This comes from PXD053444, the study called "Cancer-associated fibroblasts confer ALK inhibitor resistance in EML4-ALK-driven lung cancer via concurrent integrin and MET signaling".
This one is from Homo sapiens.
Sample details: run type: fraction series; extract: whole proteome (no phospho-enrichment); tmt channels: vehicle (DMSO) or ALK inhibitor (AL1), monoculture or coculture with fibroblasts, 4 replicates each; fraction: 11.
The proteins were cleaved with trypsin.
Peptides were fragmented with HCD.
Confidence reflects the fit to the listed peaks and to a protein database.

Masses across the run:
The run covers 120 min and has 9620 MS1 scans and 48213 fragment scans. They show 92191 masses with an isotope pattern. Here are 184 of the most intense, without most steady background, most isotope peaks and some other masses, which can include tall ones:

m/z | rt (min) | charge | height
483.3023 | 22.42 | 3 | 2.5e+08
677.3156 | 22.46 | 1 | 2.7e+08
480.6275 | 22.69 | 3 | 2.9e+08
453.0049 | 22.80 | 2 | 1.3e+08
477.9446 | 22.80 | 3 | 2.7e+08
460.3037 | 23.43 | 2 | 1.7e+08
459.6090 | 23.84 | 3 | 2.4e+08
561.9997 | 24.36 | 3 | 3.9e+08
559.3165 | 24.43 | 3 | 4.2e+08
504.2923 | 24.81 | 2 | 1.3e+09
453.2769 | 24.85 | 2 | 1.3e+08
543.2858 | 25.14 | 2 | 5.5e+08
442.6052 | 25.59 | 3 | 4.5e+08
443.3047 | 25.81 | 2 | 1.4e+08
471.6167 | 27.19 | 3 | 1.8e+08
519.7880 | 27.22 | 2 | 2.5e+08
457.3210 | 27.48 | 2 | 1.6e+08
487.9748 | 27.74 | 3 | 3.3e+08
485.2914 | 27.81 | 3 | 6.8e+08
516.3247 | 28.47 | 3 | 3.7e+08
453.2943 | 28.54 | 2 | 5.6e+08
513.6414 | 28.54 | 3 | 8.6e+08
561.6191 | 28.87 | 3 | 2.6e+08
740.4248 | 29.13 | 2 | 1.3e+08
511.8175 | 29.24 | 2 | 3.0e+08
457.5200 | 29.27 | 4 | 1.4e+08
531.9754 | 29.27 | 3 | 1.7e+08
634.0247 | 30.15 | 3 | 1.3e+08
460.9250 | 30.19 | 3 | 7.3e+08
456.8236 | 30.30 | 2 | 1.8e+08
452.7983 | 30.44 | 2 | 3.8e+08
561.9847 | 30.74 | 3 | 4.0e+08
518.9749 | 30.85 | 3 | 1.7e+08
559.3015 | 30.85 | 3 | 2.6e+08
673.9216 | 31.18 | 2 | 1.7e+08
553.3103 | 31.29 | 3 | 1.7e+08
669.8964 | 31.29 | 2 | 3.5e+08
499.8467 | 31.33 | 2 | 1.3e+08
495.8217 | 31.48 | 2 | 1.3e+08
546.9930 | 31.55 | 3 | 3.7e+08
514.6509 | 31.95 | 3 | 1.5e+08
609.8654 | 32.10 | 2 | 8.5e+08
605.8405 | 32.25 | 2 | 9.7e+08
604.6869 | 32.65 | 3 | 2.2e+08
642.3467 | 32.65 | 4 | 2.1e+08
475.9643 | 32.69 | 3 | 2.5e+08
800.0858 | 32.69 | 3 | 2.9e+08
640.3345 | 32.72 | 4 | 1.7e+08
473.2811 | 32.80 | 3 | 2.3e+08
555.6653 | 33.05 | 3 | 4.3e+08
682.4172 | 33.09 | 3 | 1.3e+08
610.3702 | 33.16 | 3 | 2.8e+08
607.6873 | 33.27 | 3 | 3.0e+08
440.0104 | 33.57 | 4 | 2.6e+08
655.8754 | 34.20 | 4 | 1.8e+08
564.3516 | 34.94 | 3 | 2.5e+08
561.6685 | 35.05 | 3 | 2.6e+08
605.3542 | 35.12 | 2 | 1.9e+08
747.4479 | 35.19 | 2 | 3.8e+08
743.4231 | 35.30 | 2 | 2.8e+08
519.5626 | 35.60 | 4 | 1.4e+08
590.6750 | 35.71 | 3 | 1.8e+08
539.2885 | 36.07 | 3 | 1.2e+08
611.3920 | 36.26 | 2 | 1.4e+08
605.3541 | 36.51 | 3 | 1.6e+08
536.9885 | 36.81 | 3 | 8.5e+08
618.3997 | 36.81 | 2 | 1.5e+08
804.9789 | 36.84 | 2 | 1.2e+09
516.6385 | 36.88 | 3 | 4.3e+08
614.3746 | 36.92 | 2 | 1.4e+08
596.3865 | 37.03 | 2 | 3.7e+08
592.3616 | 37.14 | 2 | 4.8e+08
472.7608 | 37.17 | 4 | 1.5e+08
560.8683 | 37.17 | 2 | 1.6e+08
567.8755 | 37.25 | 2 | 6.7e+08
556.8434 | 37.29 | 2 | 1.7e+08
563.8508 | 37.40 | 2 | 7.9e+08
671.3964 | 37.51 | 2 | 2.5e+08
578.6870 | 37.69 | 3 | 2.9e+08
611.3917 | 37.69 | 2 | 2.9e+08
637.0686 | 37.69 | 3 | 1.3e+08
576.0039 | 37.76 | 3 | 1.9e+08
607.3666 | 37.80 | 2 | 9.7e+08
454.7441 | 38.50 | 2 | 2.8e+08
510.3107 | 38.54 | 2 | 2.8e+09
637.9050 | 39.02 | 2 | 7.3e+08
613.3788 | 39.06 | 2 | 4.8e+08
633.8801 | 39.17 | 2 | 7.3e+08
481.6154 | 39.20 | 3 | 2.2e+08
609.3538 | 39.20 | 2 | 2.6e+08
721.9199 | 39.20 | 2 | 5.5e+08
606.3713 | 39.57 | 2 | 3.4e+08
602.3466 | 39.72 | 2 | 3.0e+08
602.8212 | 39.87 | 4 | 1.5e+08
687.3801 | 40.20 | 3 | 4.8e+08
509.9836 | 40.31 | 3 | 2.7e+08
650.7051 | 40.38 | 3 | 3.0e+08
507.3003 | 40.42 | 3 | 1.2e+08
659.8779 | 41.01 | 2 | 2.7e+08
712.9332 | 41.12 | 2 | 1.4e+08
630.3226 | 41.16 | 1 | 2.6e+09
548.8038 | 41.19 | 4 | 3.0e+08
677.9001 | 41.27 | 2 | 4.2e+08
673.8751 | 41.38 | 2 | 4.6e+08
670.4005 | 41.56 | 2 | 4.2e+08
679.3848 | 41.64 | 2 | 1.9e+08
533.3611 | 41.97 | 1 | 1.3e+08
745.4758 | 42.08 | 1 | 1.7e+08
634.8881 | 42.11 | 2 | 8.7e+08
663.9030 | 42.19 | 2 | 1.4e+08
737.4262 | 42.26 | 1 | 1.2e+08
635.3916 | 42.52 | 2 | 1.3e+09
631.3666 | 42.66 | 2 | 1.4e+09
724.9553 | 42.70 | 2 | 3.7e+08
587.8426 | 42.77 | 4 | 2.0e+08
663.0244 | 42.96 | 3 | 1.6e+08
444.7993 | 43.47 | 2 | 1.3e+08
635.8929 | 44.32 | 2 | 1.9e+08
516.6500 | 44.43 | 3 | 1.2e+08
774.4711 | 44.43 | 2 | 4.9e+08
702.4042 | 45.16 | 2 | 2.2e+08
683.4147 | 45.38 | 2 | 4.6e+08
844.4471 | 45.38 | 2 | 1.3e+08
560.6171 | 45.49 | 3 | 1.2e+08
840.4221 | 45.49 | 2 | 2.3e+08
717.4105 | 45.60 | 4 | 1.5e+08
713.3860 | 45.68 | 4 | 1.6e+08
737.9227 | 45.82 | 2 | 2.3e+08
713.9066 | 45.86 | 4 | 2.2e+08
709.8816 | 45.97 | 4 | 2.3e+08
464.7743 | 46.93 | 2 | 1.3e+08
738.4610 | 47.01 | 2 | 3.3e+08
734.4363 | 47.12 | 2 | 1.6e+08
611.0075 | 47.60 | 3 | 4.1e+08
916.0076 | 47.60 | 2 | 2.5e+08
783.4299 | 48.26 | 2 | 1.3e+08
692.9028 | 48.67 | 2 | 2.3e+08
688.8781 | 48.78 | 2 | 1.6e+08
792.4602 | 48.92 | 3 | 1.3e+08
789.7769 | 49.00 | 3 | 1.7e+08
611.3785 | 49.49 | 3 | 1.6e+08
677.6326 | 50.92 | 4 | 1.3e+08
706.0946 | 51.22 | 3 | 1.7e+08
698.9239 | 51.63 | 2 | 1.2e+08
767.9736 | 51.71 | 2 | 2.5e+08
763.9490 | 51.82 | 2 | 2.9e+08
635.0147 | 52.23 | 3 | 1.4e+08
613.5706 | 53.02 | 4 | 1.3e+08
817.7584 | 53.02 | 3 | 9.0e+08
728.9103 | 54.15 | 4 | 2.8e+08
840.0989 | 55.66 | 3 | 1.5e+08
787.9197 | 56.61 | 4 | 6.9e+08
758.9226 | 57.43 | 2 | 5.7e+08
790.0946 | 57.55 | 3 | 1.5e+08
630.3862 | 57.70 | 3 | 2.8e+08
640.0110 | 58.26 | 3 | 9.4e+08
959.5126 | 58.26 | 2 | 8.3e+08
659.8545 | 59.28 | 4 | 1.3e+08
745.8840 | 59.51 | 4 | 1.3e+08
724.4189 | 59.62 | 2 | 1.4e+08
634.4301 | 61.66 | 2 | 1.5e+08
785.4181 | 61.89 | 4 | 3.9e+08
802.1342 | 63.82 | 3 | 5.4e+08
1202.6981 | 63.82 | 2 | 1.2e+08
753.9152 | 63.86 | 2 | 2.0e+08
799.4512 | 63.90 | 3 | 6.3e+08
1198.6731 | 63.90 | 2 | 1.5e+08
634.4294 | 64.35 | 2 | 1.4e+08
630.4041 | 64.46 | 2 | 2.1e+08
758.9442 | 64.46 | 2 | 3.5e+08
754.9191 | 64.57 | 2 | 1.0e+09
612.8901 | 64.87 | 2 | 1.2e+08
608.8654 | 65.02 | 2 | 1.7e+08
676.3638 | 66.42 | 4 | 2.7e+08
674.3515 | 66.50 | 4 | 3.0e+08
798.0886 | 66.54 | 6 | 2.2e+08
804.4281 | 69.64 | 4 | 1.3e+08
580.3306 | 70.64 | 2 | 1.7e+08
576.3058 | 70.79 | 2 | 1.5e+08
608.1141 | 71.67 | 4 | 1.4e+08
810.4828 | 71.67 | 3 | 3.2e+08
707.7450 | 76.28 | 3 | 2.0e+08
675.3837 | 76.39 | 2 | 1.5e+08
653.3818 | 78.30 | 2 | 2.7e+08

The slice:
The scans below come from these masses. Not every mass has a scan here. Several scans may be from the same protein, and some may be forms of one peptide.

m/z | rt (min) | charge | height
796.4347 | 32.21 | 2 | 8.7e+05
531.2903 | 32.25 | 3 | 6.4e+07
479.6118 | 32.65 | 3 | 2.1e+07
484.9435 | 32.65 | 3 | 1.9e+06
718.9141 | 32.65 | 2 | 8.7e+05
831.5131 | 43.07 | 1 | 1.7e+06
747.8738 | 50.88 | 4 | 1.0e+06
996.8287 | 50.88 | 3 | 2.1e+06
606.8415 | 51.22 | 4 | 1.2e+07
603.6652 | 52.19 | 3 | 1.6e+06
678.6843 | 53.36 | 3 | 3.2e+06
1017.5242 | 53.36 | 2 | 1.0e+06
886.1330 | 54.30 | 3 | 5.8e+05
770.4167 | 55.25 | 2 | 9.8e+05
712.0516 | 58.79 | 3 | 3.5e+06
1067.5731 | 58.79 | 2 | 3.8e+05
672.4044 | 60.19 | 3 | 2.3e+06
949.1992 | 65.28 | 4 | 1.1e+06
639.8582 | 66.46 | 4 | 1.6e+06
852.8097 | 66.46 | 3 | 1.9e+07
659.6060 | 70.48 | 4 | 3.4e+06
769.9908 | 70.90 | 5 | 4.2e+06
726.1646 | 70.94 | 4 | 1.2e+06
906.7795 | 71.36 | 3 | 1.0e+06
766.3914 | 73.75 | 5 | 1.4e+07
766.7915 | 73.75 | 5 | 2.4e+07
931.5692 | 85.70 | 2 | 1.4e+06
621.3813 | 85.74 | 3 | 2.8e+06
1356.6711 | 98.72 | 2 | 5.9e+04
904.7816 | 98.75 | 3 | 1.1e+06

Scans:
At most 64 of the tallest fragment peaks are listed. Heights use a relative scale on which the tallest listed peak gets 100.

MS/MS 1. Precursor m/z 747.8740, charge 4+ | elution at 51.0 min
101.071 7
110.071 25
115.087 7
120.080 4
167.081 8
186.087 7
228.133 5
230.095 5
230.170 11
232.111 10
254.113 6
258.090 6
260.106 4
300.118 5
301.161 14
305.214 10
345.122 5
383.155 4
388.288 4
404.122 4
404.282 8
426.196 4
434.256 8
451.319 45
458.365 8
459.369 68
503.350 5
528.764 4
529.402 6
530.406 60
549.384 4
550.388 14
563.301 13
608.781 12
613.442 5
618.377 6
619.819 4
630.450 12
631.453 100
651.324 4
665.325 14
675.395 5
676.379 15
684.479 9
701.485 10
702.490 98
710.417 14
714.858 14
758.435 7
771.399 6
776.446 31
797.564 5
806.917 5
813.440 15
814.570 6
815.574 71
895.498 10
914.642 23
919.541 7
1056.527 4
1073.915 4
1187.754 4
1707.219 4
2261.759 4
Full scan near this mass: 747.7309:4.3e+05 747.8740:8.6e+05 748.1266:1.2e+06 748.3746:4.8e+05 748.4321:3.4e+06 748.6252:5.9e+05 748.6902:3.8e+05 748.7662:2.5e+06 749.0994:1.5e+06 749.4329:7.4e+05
Annotated peaks:
mz,ion
451.32,y1 +K[TMTpro]
550.39,y2 +V
710.42,y3 +C[Carbamidomethyl]
895.50,y5 +GQ
404.28,b1 +[TMTpro]-V
503.35,b2 +V
618.38,b3 +D
675.40,b4 +G
776.45,b5 +T
758.44,b5-H2O
101.07,imm Q
305.21,tag ion
Best match: [TMTpro]-VVDGTPC[Carbamidomethyl]SPDSTSVC[Carbamidomethyl]VQGQC[Carbamidomethyl]VK[TMTpro] [90%]
From: A disintegrin and metalloproteinase with thrombospondin motifs 1 (ADAMTS1, Q9UHI8)

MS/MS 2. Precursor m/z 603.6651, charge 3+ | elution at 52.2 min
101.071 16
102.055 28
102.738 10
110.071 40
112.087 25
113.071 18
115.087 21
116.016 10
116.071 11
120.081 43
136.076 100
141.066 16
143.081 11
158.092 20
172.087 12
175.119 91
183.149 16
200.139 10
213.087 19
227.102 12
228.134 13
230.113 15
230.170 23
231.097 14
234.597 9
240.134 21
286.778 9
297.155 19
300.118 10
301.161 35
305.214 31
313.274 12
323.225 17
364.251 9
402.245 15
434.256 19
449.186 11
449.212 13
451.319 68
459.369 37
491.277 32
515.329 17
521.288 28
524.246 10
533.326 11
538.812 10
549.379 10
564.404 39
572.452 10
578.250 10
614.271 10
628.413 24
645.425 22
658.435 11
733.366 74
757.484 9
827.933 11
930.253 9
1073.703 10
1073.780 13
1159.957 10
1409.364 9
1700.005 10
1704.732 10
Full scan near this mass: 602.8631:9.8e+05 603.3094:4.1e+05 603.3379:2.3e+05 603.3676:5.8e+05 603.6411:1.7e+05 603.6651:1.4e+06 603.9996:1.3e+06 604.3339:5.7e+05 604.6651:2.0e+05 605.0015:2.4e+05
Annotated peaks:
mz,ion
175.12,y1 +R
402.25,y3 +NL
515.33,y4 +I
628.41,y5 +I
538.81,y8^2 +YER
434.26,b1 +[TMTpro]-E
521.29,b2 +S
733.37,b4 +PD
158.09,y1-NH3
300.12,internal SPD
449.21,internal YER
102.06,imm E
112.09,imm R-NH3
136.08,imm Y
305.21,tag ion
Best match: [TMTpro]-ESPDYERIINLR [99%]
From: Aldehyde dehydrogenase family 3 member A2 (ALDH3A2, P51648)

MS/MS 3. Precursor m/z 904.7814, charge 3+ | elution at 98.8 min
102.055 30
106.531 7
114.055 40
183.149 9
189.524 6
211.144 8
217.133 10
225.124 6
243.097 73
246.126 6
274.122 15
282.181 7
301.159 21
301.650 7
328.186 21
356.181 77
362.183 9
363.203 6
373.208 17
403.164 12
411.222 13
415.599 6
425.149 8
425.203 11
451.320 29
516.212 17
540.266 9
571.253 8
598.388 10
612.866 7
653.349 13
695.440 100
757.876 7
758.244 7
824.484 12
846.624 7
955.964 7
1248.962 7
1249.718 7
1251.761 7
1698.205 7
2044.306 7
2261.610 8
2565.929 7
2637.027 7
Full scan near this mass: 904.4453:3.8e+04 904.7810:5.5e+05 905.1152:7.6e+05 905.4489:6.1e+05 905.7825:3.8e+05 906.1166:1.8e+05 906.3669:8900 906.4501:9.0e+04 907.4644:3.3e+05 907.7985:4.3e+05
Annotated peaks:
mz,ion
451.32,y1 +K[TMTpro]
598.39,y2 +F
695.44,y3 +P
824.48,y4 +E
114.06,b1 +[Acetyl]-A
243.10,b2 +E
356.18,b3 +L
516.21,b4 +C[Carbamidomethyl]
328.19,a3
183.15,internal PL-CO
211.14,internal PL
246.13,internal LC[Carbamidomethyl]-CO
274.12,internal LC[Carbamidomethyl]
282.18,internal PLA
403.16,internal ELC[Carbamidomethyl]
411.22,internal PLAE
540.27,internal PLAEE
653.35,internal PLAEEL
102.06,imm E
Best match: [Acetyl]-AELC[Carbamidomethyl]PLAEELSC[Carbamidomethyl]SIC[Carbamidomethyl]LEPFK[TMTpro] [90%]
From: E3 ubiquitin/ISG15 ligase TRIM25 (TRIM25, Q14258)

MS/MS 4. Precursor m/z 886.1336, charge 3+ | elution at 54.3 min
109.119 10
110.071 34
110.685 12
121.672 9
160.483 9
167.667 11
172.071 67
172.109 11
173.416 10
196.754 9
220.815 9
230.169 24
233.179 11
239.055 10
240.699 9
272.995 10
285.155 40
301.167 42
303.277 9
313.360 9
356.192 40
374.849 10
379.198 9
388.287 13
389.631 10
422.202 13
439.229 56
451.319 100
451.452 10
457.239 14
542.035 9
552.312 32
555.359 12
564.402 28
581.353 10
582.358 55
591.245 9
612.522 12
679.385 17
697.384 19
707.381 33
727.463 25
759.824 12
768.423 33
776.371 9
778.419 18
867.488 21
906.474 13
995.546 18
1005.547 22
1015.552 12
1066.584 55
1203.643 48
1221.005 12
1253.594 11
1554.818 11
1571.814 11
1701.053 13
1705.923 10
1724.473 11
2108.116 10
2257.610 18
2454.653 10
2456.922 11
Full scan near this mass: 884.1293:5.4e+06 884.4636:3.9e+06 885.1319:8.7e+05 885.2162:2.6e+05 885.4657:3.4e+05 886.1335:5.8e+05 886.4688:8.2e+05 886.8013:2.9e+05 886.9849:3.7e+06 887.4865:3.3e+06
Annotated peaks: -
Best match: no peptide assigned

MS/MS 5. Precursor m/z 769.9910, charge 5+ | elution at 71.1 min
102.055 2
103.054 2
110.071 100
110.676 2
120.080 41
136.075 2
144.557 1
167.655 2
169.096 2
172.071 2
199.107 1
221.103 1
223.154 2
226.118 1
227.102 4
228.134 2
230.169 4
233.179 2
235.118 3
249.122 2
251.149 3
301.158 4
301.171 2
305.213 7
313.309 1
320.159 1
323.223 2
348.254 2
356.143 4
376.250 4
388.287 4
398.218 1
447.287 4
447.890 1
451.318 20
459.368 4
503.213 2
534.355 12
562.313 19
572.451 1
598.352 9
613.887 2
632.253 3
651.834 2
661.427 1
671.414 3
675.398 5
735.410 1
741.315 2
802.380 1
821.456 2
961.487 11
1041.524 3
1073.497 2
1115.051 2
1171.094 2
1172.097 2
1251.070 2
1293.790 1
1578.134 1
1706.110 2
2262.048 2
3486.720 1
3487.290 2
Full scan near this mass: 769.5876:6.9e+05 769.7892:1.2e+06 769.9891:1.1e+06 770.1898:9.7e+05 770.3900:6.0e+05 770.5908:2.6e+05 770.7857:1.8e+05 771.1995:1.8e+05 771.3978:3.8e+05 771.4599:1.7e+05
Annotated peaks:
mz,ion
451.32,y1 +K[TMTpro]
598.35,y2 +M[Oxidation]
735.41,y3 +H
376.25,b1 +[TMTpro]-A
447.29,b2 +A
562.31,b3 +D
675.40,b4 +L
961.49,b7 +NGD
1171.09,b19^2
534.36,y2-CH4SO
671.41,y3-CH4SO
348.25,a1
172.07,internal NG
199.11,internal PE-CO
223.15,internal LH-CO
227.10,internal PE
228.13,internal LN
235.12,internal HP
249.12,internal FT
251.15,internal LH
320.16,internal FTA
356.14,internal PEE
398.22,internal FLH
503.21,internal PEEF
632.25,internal PEEFE
102.06,imm E
110.07,imm H
120.08,imm F
305.21,tag ion
Best match: [TMTpro]-AADLNGDLTATREEFTAFLHPEEFEHM[Oxidation]K[TMTpro] isolated at M+2 [90%]
From: Reticulocalbin-1 (RCN1, Q15293)

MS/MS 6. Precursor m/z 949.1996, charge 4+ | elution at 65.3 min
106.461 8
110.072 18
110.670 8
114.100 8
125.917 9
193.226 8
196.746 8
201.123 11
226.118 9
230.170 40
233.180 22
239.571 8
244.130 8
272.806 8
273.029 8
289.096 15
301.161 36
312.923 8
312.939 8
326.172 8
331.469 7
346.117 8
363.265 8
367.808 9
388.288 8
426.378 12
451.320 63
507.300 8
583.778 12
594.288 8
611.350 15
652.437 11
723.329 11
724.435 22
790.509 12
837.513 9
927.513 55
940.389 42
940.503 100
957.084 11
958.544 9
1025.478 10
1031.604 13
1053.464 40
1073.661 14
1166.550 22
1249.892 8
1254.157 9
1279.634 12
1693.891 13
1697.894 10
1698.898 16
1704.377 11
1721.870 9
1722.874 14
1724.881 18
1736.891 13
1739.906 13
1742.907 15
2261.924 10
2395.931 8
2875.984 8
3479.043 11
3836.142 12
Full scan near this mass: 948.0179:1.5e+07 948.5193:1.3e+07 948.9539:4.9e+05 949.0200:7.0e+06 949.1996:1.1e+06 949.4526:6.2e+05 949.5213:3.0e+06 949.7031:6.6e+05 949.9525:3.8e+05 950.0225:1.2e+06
Annotated peaks:
mz,ion
451.32,y1 +K[TMTpro]
611.35,y2 +C[Carbamidomethyl]
724.44,y3 +L
837.51,y4 +I
1031.60,y6 +GH
1736.89,y12
594.29,b2 +[TMTpro]-C[Carbamidomethyl]E
723.33,b3 +E
940.39,b5 +C[Carbamidomethyl]G
1053.46,b6 +L
1166.55,b7 +L
1279.63,b8 +L
1025.48,a6
326.17,internal PLD
346.12,internal C[Carbamidomethyl]QG
110.07,imm H
Best match: [TMTpro]-C[Carbamidomethyl]EEC[Carbamidomethyl]GLLLSSEGEC[Carbamidomethyl]QGC[Carbamidomethyl]YPLDGHILC[Carbamidomethyl]K[TMTpro] isolated at M+1 [90%]
From: Thyroid receptor-interacting protein 6 (TRIP6, Q15654)

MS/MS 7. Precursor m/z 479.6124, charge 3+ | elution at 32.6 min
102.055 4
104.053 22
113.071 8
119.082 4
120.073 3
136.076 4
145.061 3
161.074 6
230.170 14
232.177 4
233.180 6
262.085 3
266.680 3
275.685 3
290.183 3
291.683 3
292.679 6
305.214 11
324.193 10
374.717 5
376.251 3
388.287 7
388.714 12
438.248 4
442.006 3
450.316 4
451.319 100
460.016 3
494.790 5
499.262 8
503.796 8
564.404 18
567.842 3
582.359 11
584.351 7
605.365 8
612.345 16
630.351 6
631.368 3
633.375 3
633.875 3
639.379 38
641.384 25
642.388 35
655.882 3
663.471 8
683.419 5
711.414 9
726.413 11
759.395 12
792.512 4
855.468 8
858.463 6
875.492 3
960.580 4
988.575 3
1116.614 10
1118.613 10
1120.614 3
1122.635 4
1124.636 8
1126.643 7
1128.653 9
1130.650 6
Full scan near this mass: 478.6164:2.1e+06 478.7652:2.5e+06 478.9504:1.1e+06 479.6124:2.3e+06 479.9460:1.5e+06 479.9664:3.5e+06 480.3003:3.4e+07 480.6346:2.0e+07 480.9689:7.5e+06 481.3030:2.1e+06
Annotated peaks:
mz,ion
451.32,y1 +K[TMTpro]
582.36,y2 +M
291.68,y2^2
639.38,y3 +G
726.41,y4 +S
499.26,b4
612.35,b5 +I
711.41,b6 +V
855.47,b8 +SG
584.35,a5
683.42,a6
102.06,imm E
104.05,imm M
305.21,tag ion
Best match: VNREIVSGMK[TMTpro] [99%]
From: Rho GDP-dissociation inhibitor 1 (ARHGDIA, P52565)

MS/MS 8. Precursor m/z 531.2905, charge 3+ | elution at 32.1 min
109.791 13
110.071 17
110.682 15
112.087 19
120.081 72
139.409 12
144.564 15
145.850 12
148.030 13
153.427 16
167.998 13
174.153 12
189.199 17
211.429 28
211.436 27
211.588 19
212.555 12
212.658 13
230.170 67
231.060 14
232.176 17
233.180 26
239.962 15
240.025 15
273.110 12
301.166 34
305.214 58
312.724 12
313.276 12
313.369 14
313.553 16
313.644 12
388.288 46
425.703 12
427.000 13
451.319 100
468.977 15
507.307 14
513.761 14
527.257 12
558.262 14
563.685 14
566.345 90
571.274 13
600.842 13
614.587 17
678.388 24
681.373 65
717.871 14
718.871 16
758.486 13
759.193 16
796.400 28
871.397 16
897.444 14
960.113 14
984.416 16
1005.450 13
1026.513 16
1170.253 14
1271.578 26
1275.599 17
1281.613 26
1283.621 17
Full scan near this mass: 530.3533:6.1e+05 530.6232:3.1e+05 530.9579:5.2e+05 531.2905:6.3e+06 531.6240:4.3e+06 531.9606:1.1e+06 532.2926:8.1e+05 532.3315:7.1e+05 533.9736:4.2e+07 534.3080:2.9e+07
Annotated peaks:
mz,ion
451.32,y1 +K[TMTpro]
566.35,y2 +D
681.37,y3 +D
796.40,y4 +D
897.44,y5 +T
1026.51,b6
513.76,b6^2
571.27,b7^2 +D
678.39,b3-NH3
112.09,imm R-NH3
120.08,imm F
305.21,tag ion
Best match: [TMTpro]-SRFTDDDK[TMTpro] [99%]
From: Rho GDP-dissociation inhibitor 1 (ARHGDIA, P52565)

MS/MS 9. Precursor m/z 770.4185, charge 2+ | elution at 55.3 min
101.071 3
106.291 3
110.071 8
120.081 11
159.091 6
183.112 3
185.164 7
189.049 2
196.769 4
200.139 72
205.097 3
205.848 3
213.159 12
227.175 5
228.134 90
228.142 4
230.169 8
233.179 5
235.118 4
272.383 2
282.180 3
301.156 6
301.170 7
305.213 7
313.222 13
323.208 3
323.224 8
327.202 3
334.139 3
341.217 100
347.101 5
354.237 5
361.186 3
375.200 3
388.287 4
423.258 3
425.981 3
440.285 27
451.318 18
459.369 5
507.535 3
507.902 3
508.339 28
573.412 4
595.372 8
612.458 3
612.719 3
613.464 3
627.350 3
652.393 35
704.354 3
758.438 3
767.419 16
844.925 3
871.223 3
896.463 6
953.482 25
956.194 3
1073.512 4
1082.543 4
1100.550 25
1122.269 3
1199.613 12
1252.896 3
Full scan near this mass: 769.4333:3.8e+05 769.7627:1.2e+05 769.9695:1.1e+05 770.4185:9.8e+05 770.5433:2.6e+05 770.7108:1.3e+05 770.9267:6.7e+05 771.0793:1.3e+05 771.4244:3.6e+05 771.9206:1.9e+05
Annotated peaks:
mz,ion
451.32,y1 +K[TMTpro]
508.34,y2 +G
595.37,y3 +S
652.39,y4 +G
767.42,y5 +D
896.46,y6 +E
953.48,y7 +G
1100.55,y8 +F
1199.61,y9 +V
228.13,b2 +NI
341.22,b3 +L
440.29,b4 +V
1082.54,y8-H2O
323.21,b3-H2O
423.26,b4-NH3
627.35,b6-NH3
200.14,a2
313.22,a3
185.16,internal LV-CO
205.10,internal FG
213.16,internal LV
227.18,internal IL
334.14,internal FGE
120.08,imm F
305.21,tag ion
Best match: NILVFGEDGSGK[TMTpro] [99%]
From: Cytoplasmic dynein 1 light intermediate chain 2 (DYNC1LI2, O43237)

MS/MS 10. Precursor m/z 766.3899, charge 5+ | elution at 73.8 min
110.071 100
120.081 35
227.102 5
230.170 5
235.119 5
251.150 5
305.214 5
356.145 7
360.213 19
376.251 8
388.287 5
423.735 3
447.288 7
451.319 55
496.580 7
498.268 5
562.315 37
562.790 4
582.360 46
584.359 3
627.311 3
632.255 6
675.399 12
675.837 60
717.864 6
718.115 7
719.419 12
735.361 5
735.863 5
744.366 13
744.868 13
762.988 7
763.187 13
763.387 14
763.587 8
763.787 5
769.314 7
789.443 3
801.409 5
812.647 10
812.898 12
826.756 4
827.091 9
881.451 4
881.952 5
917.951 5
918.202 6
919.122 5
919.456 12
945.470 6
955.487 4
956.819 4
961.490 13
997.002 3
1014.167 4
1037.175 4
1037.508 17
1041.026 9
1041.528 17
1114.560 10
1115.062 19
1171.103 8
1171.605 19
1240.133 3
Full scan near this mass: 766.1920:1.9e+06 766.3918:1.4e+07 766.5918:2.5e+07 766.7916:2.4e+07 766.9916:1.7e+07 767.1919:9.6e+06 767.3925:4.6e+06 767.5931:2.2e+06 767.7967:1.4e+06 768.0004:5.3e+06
Annotated peaks:
mz,ion
451.32,y1 +K[TMTpro]
582.36,y2 +M
719.42,y3 +H
360.21,y3^2
498.27,y5^2 +FE
562.79,y6^2 +E
627.31,y7^2 +E
675.84,y8^2 +P
744.37,y9^2 +H
496.58,y9^3
376.25,b1 +[TMTpro]-A
447.29,b2 +A
562.32,b3 +D
675.40,b4 +L
789.44,b5 +N
961.49,b7 +GD
881.45,b14^2
1041.03,b17^2 +FTA
1114.56,b18^2 +F
1171.10,b19^2 +L
826.76,b20^3 +H
1037.18,b25^3
735.36,y9-H2O^2
997.00,b16-NH3^2
762.99,parent-NH3^5
227.10,internal PE
235.12,internal HP
251.15,internal LH
356.15,internal PEE
632.26,internal PEEFE
769.31,internal PEEFEH
110.07,imm H
120.08,imm F
305.21,tag ion
735.86,y9-H2O^2 iso1
744.87,y9^2 iso1
763.19,parent-NH3^5 iso1
763.39,parent-NH3^5 iso2
763.59,parent-NH3^5 iso3
827.09,b20^3 iso1
881.95,b14^2 iso1
1041.53,b17^2 iso1
1115.06,b18^2 iso1
1171.61,b19^2 iso1
Best match: [TMTpro]-AADLNGDLTATREEFTAFLHPEEFEHMK[TMTpro] [99%]
From: Reticulocalbin-1 (RCN1, Q15293)

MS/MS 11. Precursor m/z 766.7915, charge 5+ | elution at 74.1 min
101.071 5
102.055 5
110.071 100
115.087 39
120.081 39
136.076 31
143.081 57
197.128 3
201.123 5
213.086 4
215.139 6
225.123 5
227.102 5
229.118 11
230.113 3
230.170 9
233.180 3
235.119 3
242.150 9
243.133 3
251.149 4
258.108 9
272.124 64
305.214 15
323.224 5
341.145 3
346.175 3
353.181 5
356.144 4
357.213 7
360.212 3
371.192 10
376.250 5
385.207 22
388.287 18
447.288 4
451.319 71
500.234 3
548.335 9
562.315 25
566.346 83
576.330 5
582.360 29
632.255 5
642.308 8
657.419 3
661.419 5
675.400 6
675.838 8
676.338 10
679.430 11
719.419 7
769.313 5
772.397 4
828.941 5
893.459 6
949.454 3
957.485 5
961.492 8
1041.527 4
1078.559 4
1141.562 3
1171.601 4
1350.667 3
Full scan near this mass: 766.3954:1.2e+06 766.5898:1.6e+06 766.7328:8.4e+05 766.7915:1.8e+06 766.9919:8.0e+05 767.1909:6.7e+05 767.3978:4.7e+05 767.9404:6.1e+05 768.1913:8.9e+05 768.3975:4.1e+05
Annotated peaks:
mz,ion
451.32,y1 +K[TMTpro]
582.36,y2 +M
719.42,y3 +H
360.21,y3^2
1350.67,y8
675.84,y8^2
376.25,b1 +[TMTpro]-A
447.29,b2 +A
562.32,b3 +D
675.40,b4 +L
961.49,b7 +NGD
356.14,internal PEE
632.26,internal PEEFE
769.31,internal PEEFEH
102.06,imm E
110.07,imm H
120.08,imm F
305.21,tag ion
676.34,y8^2 iso1
Best match: [TMTpro]-AADLNGDLTATREEFTAFLHPEEFEHMK[TMTpro] isolated at M+2 [90%]
From: Reticulocalbin-1 (RCN1, Q15293)

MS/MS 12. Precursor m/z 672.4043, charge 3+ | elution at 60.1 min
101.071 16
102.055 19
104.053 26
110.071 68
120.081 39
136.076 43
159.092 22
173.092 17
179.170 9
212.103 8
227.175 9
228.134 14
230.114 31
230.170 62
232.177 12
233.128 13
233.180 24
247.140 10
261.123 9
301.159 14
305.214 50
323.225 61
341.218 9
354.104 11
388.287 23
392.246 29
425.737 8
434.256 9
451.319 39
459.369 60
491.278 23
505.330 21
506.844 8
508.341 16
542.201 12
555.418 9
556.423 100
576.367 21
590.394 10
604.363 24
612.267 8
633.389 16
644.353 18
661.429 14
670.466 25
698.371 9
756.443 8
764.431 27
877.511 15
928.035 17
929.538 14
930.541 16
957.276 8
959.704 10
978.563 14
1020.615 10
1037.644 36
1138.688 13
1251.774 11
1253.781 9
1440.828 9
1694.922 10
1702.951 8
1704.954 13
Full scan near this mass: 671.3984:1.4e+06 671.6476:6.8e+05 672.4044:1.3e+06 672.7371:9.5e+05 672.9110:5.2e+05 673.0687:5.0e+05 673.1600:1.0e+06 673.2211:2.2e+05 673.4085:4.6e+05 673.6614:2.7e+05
Annotated peaks:
mz,ion
451.32,y1 +K[TMTpro]
1037.64,y6
1138.69,y7 +T
1251.77,y8 +L
392.25,b1 +[TMTpro]-S
505.33,b2 +L
576.37,b3 +A
633.39,b4 +G
764.43,b5 +M
877.51,b6 +L
978.56,b7 +T
590.39,y2-NH3
661.43,y3-NH3
1020.62,y6-NH3
104.05,imm M
136.08,imm Y
305.21,tag ion
Best match: [TMTpro]-SLAGMLTPYVARK[TMTpro] [99%]
From: DnaJ homolog subfamily C member 13 (DNAJC13, O75165)

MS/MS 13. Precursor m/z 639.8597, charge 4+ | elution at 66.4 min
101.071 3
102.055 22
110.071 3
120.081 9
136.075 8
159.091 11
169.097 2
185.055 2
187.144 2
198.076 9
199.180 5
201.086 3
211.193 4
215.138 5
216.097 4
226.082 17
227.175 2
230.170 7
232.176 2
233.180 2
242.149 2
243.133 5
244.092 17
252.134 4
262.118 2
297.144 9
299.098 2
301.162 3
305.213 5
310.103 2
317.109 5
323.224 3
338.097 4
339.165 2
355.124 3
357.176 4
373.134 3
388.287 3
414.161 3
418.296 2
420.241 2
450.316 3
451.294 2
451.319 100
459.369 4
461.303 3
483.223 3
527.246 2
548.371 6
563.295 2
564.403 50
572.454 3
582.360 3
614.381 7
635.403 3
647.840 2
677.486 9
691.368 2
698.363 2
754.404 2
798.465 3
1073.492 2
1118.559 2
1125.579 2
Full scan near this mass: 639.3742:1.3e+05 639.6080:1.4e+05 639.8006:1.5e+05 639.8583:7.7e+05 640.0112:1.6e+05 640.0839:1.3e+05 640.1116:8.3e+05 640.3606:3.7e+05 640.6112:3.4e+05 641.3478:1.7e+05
Annotated peaks:
mz,ion
451.32,y1 +K[TMTpro]
564.40,y2 +I
677.49,y3 +L
420.24,b1 +[TMTpro]-D
691.37,b3 +RD
1125.58,b7
563.30,b7^2
754.40,b11^2
169.10,internal PA
187.14,internal TI-CO
199.18,internal LI-CO
215.14,internal TI
216.10,internal EN-CO
226.08,internal EN-H2O
227.18,internal LI
243.13,internal IE
244.09,internal EN
339.17,internal IEN-H2O
355.12,internal ENE-H2O
357.18,internal IEN
373.13,internal ENE
102.06,imm E
120.08,imm F
305.21,tag ion
Best match: [TMTpro]-DRDVTFSPATIENELIK[TMTpro] [90%]
From: Mesencephalic astrocyte-derived neurotrophic factor (MANF, P55145)

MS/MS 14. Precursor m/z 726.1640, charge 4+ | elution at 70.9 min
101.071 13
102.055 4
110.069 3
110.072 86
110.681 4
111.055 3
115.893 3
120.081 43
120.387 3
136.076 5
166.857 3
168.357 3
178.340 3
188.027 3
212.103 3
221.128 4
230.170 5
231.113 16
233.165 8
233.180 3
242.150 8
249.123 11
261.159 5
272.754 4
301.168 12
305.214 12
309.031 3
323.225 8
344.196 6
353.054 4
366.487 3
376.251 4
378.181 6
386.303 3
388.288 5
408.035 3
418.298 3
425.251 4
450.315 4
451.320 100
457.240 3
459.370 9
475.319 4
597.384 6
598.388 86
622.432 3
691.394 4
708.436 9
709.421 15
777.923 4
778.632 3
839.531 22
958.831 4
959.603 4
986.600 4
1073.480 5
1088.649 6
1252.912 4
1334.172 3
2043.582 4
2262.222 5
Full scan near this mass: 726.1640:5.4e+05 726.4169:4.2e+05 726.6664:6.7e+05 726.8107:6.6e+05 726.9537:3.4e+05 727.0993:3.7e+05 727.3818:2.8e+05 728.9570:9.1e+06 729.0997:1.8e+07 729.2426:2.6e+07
Annotated peaks:
mz,ion
451.32,y1 +K[TMTpro]
598.39,y2 +F
839.53,y4 +IQ
986.60,y5 +F
376.25,b1 +[TMTpro]-A
475.32,b2 +V
691.39,b4 +SE
777.92,b11^2
708.44,y3-H2O
709.42,y3-NH3
221.13,internal FT-CO
231.11,internal FT-H2O
233.17,internal LF-CO
242.15,internal IQ
249.12,internal FT
261.16,internal LF
101.07,imm Q
102.06,imm E
110.07,imm H
120.08,imm F
305.21,tag ion
Best match: [TMTpro]-AVSEVC[Carbamidomethyl]RIPTHLFTFIQFK[TMTpro] [90%]
From: RNA-binding protein RO60 (RO60, P10155)

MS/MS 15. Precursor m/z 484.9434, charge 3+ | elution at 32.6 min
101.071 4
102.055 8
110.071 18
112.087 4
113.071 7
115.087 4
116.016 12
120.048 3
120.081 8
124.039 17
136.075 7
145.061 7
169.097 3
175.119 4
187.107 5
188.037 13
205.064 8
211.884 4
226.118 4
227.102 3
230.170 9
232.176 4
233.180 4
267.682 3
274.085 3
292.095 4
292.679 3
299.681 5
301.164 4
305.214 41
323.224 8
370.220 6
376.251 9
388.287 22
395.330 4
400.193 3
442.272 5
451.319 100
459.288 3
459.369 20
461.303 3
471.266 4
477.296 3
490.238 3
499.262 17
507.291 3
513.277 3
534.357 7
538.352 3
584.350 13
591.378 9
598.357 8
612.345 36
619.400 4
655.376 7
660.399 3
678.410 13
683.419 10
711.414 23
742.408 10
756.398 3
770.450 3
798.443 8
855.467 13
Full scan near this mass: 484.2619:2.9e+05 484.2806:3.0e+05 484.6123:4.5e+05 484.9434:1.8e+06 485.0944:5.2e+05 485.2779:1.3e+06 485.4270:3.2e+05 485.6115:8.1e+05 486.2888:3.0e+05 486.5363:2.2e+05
Compared with scan 7, the neutral mass is about 15.99 Da heavier. The peaks in common include scan 7's b4, b5, b6, b8 and y1. Moved by the same mass, divided by the ion's charge: that scan's y2 to 598.36, y2^2 to 299.68, y3 to 655.38, y4 to 742.41.
Annotated peaks:
mz,ion
451.32,y1 +K[TMTpro]
598.36,y2 +M[Oxidation]
299.68,y2^2
655.38,y3 +G
742.41,y4 +S
370.22,b3 +VNR
499.26,b4 +E
612.35,b5 +I
711.41,b6 +V
798.44,b7 +S
855.47,b8 +G
534.36,y2-CH4SO
267.68,y2-CH4SO^2
591.38,y3-CH4SO
678.41,y4-CH4SO
471.27,a4
584.35,a5
683.42,a6
770.45,a7
274.09,internal SGM[Oxidation]-H2O
292.10,internal SGM[Oxidation]
400.19,internal NRE
513.28,internal NREI
102.06,imm E
112.09,imm R-NH3
305.21,tag ion
Best match: VNREIVSGM[Oxidation]K[TMTpro] [99%]
From: Rho GDP-dissociation inhibitor 1 (ARHGDIA, P52565)

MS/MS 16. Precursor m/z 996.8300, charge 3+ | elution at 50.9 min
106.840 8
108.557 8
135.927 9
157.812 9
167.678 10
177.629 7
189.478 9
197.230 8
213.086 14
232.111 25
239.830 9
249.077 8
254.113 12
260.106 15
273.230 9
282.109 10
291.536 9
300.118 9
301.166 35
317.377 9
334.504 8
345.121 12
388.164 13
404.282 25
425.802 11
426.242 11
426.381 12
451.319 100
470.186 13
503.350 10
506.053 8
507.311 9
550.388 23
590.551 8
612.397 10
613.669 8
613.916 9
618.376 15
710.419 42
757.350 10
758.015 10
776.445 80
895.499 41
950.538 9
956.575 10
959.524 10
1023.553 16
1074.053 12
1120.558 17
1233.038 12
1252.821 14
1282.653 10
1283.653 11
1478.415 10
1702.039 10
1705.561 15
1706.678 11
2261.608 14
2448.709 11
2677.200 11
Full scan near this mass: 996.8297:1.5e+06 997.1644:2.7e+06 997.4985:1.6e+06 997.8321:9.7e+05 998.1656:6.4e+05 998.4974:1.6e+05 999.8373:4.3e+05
The same neutral mass as scan 1, at another charge and at about the same time. Recurring here: scan 1's b1, b2, b3, b5, y1, y2, y3 and y5.
Annotated peaks:
mz,ion
451.32,y1 +K[TMTpro]
550.39,y2 +V
710.42,y3 +C[Carbamidomethyl]
895.50,y5 +GQ
1023.55,y6 +Q
1282.65,y8 +C[Carbamidomethyl]V
404.28,b1 +[TMTpro]-V
503.35,b2 +V
618.38,b3 +D
776.45,b5 +GT
1120.56,b8 +PC[Carbamidomethyl]S
213.09,internal PD
232.11,internal VC[Carbamidomethyl]-CO
260.11,internal VC[Carbamidomethyl]
282.11,internal SPD-H2O
300.12,internal SPD
345.12,internal PC[Carbamidomethyl]S
388.16,internal C[Carbamidomethyl]VQ
1283.65,y8 iso1
Best match: [TMTpro]-VVDGTPC[Carbamidomethyl]SPDSTSVC[Carbamidomethyl]VQGQC[Carbamidomethyl]VK[TMTpro] [99%]
From: A disintegrin and metalloproteinase with thrombospondin motifs 1 (ADAMTS1, Q9UHI8)

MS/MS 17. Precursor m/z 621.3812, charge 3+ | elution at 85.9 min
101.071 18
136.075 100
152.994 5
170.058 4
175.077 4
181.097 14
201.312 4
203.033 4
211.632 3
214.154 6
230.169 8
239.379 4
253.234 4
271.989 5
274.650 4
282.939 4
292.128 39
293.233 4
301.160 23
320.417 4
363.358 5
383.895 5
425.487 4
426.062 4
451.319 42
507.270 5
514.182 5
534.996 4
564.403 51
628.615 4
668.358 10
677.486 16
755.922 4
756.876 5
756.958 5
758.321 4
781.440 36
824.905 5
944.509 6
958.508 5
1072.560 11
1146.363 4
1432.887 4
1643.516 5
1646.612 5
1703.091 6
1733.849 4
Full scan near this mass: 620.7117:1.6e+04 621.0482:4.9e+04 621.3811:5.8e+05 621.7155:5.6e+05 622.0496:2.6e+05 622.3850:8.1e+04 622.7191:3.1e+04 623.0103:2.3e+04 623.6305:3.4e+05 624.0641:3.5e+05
Annotated peaks:
mz,ion
451.32,y1 +K[TMTpro]
564.40,y2 +L
677.49,y3 +L
668.36,b3 +[TMTpro]-FDT
781.44,b4 +I
944.51,b5 +Y
1072.56,b6 +Q
292.13,internal YQ
101.07,imm Q
136.08,imm Y
Best match: [TMTpro]-FDTIYQILLK[TMTpro] [99%]
From: E3 ubiquitin/ISG15 ligase TRIM25 (TRIM25, Q14258)

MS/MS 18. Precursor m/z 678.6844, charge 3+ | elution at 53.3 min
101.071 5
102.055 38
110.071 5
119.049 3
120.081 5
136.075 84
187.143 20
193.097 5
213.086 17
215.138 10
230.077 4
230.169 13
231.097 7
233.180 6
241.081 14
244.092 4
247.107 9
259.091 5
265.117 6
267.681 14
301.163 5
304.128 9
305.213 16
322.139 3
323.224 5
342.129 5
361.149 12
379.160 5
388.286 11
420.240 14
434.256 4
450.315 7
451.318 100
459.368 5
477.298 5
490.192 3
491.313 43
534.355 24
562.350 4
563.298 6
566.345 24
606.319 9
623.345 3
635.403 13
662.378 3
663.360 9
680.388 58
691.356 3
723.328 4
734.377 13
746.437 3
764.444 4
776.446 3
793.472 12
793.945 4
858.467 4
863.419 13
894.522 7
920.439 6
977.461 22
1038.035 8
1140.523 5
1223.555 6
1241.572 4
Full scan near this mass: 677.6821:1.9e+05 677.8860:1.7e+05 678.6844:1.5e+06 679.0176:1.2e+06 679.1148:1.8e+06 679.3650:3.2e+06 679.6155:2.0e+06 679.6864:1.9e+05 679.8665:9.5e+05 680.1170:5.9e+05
Annotated peaks:
mz,ion
451.32,y1 +K[TMTpro]
566.35,y2 +D
680.39,y3 +N
793.47,y4 +I
894.52,y5 +T
420.24,b1 +[TMTpro]-D
606.32,b2 +W
734.38,b3 +Q
863.42,b4 +E
920.44,b5 +G
977.46,b6 +G
1140.52,b7 +Y
1241.57,b8 +T
662.38,y3-H2O
663.36,y3-NH3
776.45,y4-NH3
1223.56,b8-H2O
187.14,internal TI-CO
215.14,internal TI
230.08,internal ND
244.09,internal EGG
247.11,internal YT-H2O
265.12,internal YT
304.13,internal GYT-H2O
322.14,internal GYT
379.16,internal GGYT
101.07,imm Q
102.06,imm E
136.08,imm Y
305.21,tag ion
Best match: [TMTpro]-DWQEGGYTINDK[TMTpro] [99%]
From: Long-chain-fatty-acid--CoA ligase 4 (ACSL4, O60488)

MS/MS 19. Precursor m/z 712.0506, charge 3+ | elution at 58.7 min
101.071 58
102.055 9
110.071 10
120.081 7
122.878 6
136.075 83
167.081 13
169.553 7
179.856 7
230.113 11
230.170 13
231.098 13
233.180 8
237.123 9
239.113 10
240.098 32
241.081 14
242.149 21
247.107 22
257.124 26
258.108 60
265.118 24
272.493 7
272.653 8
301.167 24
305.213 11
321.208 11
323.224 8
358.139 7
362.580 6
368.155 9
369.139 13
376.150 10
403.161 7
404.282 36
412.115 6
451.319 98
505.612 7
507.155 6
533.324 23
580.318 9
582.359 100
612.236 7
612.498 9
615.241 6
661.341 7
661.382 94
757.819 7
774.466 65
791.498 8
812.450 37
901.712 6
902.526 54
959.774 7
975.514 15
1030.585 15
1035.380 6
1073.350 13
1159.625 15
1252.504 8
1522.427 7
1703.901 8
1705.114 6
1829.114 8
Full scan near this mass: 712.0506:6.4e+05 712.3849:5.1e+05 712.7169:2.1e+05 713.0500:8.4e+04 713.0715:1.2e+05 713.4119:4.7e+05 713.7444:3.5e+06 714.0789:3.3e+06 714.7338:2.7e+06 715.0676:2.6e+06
Annotated peaks:
mz,ion
451.32,y1 +K[TMTpro]
582.36,y2 +M
812.45,y4 +TE
975.51,y5 +Y
404.28,b1 +[TMTpro]-V
533.32,b2 +E
661.38,b3 +Q
774.47,b4 +L
902.53,b5 +Q
1030.59,b6 +Q
1159.63,b7 +E
230.11,internal EQ-CO
231.10,internal TE
237.12,internal YT-CO
240.10,internal EQ-H2O
242.15,internal QL
247.11,internal YT-H2O
257.12,internal QQ
258.11,internal EQ
265.12,internal YT
101.07,imm Q
102.06,imm E
136.08,imm Y
305.21,tag ion
Best match: [TMTpro]-VEQLQQEYTEMK[TMTpro] [99%]
From: E3 ubiquitin/ISG15 ligase TRIM25 (TRIM25, Q14258)

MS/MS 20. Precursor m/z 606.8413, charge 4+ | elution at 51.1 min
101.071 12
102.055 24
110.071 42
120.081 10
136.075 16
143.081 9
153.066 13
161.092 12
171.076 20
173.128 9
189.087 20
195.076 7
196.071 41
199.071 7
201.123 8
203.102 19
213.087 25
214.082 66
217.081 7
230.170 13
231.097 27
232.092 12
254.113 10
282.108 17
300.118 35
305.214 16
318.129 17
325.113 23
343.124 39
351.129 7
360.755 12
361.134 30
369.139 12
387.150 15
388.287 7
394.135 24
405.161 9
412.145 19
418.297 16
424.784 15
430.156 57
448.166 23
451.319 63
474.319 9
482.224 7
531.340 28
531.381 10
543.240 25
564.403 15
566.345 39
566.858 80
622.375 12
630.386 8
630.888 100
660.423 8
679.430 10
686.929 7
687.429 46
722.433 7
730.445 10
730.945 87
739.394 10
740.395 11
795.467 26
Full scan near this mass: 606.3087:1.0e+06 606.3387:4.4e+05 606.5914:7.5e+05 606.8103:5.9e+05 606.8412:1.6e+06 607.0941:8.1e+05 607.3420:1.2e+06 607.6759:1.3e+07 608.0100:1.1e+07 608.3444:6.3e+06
Annotated peaks:
mz,ion
451.32,y1 +K[TMTpro]
566.35,y2 +D
679.43,y3 +I
418.30,b1 +[TMTpro]-L
531.38,b2 +I
660.42,b3 +E
101.07,imm Q
102.06,imm E
110.07,imm H
136.08,imm Y
305.21,tag ion
Best match: [TMTpro]-LIEQYELREEHIDK[TMTpro] isolated at M+1 [70%]
From: Alpha-taxilin (TXLNA, P40222), if the peptide is right

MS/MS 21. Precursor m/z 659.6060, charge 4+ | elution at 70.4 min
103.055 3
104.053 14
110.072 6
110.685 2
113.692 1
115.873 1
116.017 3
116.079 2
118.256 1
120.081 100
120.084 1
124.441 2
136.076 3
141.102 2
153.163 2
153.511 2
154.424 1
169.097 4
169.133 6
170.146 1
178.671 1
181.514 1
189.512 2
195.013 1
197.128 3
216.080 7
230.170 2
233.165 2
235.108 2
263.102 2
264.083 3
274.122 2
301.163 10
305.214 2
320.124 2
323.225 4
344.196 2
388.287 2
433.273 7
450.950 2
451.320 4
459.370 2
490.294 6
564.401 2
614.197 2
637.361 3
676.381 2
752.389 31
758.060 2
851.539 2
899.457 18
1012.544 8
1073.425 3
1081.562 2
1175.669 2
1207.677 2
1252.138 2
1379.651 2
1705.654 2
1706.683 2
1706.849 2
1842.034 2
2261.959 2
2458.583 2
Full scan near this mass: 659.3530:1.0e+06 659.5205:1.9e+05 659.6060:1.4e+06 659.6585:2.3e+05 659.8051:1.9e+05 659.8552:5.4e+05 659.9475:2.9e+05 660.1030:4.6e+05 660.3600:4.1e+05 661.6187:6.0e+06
Annotated peaks:
mz,ion
451.32,y1 +K[TMTpro]
851.54,y4 +PRF
433.27,b1 +[TMTpro]-Q
490.29,b2 +G
637.36,b3 +F
752.39,b4 +D
899.46,b5 +F
1012.54,b6 +L
169.13,internal PV-CO
197.13,internal PV
235.11,internal FD-CO
263.10,internal FD
274.12,internal LC[Carbamidomethyl]
320.12,internal GFD
344.20,internal PVF
104.05,imm M
110.07,imm H
120.08,imm F
305.21,tag ion
Best match: [TMTpro]-QGFDFLC[Carbamidomethyl]MPVFHPRFK[TMTpro] isolated at M+1 [99%]
From: Protein arginine N-methyltransferase 5 (PRMT5, O14744)

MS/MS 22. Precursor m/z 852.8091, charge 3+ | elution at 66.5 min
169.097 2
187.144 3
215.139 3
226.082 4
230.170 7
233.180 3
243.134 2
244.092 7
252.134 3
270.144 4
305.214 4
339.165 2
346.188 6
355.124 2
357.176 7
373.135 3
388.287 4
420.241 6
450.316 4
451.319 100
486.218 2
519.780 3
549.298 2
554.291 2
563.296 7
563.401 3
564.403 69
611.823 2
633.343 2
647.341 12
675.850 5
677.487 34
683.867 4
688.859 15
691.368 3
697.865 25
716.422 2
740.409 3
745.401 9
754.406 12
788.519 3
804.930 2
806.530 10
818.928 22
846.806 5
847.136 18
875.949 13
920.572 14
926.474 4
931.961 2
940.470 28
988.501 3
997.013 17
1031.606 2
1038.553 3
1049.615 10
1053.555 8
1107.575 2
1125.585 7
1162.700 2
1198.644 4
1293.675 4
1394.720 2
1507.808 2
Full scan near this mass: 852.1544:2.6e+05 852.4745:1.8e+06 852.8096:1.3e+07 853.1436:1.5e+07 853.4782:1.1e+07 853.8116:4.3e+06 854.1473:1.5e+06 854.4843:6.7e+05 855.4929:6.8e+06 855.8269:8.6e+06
Same neutral mass as scan 13, at another charge and at about the same time. Shared peaks include that scan's b1, b3, b7, b7^2, b11^2, y1, y2 and y3.
Annotated peaks:
mz,ion
451.32,y1 +K[TMTpro]
564.40,y2 +I
677.49,y3 +L
806.53,y4 +E
920.57,y5 +N
1049.62,y6 +E
1162.70,y7 +I
716.42,y10^2 +PAT
420.24,b1 +[TMTpro]-D
691.37,b3 +RD
346.19,b3^2
1038.55,b6 +VTF
519.78,b6^2
1125.59,b7 +S
563.30,b7^2
611.82,b8^2 +P
1293.68,b9 +A
647.34,b9^2
1394.72,b10 +T
697.87,b10^2
1507.81,b11 +I
754.41,b11^2
818.93,b12^2 +E
875.95,b13^2 +N
940.47,b14^2 +E
997.01,b15^2 +L
1053.56,b16^2 +I
788.52,y4-H2O
1031.61,y6-H2O
1107.58,b7-H2O
554.29,b7-H2O^2
688.86,b10-H2O^2
745.40,b11-H2O^2
931.96,b14-NH3^2
988.50,b15-NH3^2
846.81,parent-H2O^3
847.14,parent-NH3^3
169.10,internal PA
187.14,internal TI-CO
215.14,internal TI
226.08,internal EN-H2O
243.13,internal IE
244.09,internal EN
252.13,internal PAT-H2O
270.14,internal PAT
339.17,internal IEN-H2O
355.12,internal ENE-H2O
357.18,internal IEN
373.14,internal ENE
486.22,internal IENE
305.21,tag ion
Best match: [TMTpro]-DRDVTFSPATIENELIK[TMTpro] [99%]
From: Mesencephalic astrocyte-derived neurotrophic factor (MANF, P55145)

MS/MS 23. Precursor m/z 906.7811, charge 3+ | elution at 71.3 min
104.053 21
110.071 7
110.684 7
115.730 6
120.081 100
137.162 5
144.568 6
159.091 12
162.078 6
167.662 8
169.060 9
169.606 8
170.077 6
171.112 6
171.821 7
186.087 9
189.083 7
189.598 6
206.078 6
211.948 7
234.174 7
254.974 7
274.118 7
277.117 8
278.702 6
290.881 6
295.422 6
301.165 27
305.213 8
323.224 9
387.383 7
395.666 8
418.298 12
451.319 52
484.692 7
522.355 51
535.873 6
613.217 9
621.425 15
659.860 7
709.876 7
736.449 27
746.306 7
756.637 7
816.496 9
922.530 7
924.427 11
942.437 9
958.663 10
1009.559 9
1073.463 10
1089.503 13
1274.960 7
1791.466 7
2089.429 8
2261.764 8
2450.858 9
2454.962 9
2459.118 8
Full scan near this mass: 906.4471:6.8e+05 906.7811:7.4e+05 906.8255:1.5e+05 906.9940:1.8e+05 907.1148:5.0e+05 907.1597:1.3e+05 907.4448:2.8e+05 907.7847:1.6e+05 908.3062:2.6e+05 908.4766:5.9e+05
Annotated peaks:
mz,ion
451.32,y1 +K[TMTpro]
522.36,y2 +A
621.43,y3 +V
736.45,y4 +D
922.53,y5 +W
1009.56,y6 +S
942.44,b5
1089.50,b6 +F
924.43,b5-H2O
171.11,internal VA
186.09,internal GQ
274.12,internal SW
277.12,internal FE
120.08,imm F
159.09,imm W
305.21,tag ion
Best match: [TMTpro]-EEYESFFEGQSASWDVAK[TMTpro] isolated at M+1 [90%]
From: Receptor-type tyrosine-protein phosphatase kappa (PTPRK, Q15262)

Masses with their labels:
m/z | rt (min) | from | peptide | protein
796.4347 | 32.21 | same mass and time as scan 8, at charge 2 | [TMTpro]-SRFTDDDK[TMTpro] | ARHGDIA
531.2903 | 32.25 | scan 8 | [TMTpro]-SRFTDDDK[TMTpro] | ARHGDIA
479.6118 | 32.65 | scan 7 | VNREIVSGMK[TMTpro] | ARHGDIA
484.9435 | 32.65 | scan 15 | VNREIVSGM[Oxidation]K[TMTpro] | ARHGDIA
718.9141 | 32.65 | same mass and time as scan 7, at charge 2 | VNREIVSGMK[TMTpro] | ARHGDIA
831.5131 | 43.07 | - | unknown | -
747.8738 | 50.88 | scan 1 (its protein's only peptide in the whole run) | [TMTpro]-VVDGTPC[Carbamidomethyl]SPDSTSVC[Carbamidomethyl]VQGQC[Carbamidomethyl]VK[TMTpro] | ADAMTS1 (rests on one peptide)
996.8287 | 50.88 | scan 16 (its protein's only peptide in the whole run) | [TMTpro]-VVDGTPC[Carbamidomethyl]SPDSTSVC[Carbamidomethyl]VQGQC[Carbamidomethyl]VK[TMTpro] | ADAMTS1 (rests on one peptide)
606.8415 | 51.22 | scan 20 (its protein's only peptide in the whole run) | [TMTpro]-LIEQYELREEHIDK[TMTpro] isolated at M+1 (uncertain) | TXLNA, if the peptide is right (rests on one peptide)
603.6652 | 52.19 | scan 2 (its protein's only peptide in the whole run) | [TMTpro]-ESPDYERIINLR | ALDH3A2 (rests on one peptide)
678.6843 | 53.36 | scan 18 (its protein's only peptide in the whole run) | [TMTpro]-DWQEGGYTINDK[TMTpro] | ACSL4 (rests on one peptide)
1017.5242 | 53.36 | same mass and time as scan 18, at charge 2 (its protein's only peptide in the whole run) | [TMTpro]-DWQEGGYTINDK[TMTpro] | ACSL4 (rests on one peptide)
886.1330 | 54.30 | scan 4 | unknown | -
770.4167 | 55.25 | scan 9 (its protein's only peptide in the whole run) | NILVFGEDGSGK[TMTpro] | DYNC1LI2 (rests on one peptide)
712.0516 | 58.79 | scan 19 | [TMTpro]-VEQLQQEYTEMK[TMTpro] | TRIM25
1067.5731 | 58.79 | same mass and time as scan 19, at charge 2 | [TMTpro]-VEQLQQEYTEMK[TMTpro] | TRIM25
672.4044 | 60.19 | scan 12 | [TMTpro]-SLAGMLTPYVARK[TMTpro] | DNAJC13
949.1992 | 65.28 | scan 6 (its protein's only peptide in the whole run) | [TMTpro]-C[Carbamidomethyl]EEC[Carbamidomethyl]GLLLSSEGEC[Carbamidomethyl]QGC[Carbamidomethyl]YPLDGHILC[Carbamidomethyl]K[TMTpro] isolated at M+1 | TRIP6 (rests on one peptide)
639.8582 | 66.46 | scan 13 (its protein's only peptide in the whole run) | [TMTpro]-DRDVTFSPATIENELIK[TMTpro] | MANF (rests on one peptide)
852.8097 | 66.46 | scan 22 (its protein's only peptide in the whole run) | [TMTpro]-DRDVTFSPATIENELIK[TMTpro] | MANF (rests on one peptide)
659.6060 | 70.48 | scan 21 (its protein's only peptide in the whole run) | [TMTpro]-QGFDFLC[Carbamidomethyl]MPVFHPRFK[TMTpro] isolated at M+1 | PRMT5 (rests on one peptide)
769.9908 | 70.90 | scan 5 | [TMTpro]-AADLNGDLTATREEFTAFLHPEEFEHM[Oxidation]K[TMTpro] isolated at M+2 | RCN1
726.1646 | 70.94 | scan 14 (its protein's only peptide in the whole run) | [TMTpro]-AVSEVC[Carbamidomethyl]RIPTHLFTFIQFK[TMTpro] | RO60 (rests on one peptide)
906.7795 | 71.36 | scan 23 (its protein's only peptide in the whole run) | [TMTpro]-EEYESFFEGQSASWDVAK[TMTpro] isolated at M+1 | PTPRK (rests on one peptide)
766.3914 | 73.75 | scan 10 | [TMTpro]-AADLNGDLTATREEFTAFLHPEEFEHMK[TMTpro] | RCN1
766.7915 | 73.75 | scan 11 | [TMTpro]-AADLNGDLTATREEFTAFLHPEEFEHMK[TMTpro] isolated at M+2 | RCN1
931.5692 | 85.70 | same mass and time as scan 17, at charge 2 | [TMTpro]-FDTIYQILLK[TMTpro] | TRIM25
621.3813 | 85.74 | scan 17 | [TMTpro]-FDTIYQILLK[TMTpro] | TRIM25
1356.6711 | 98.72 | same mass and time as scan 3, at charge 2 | [Acetyl]-AELC[Carbamidomethyl]PLAEELSC[Carbamidomethyl]SIC[Carbamidomethyl]LEPFK[TMTpro] | TRIM25
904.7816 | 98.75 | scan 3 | [Acetyl]-AELC[Carbamidomethyl]PLAEELSC[Carbamidomethyl]SIC[Carbamidomethyl]LEPFK[TMTpro] | TRIM25

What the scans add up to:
- Scans 3, 17 and 19: 3 peptides of E3 ubiquitin/ISG15 ligase TRIM25 (TRIM25, Q14258). These scans cover residues 2-21, 238-249 and 274-283 of its 630 residues.
- Scans 7, 8 and 15: 2 peptides of Rho GDP-dissociation inhibitor 1 (ARHGDIA, P52565). These scans cover residues 118-127 and 179-186 of its 204 residues.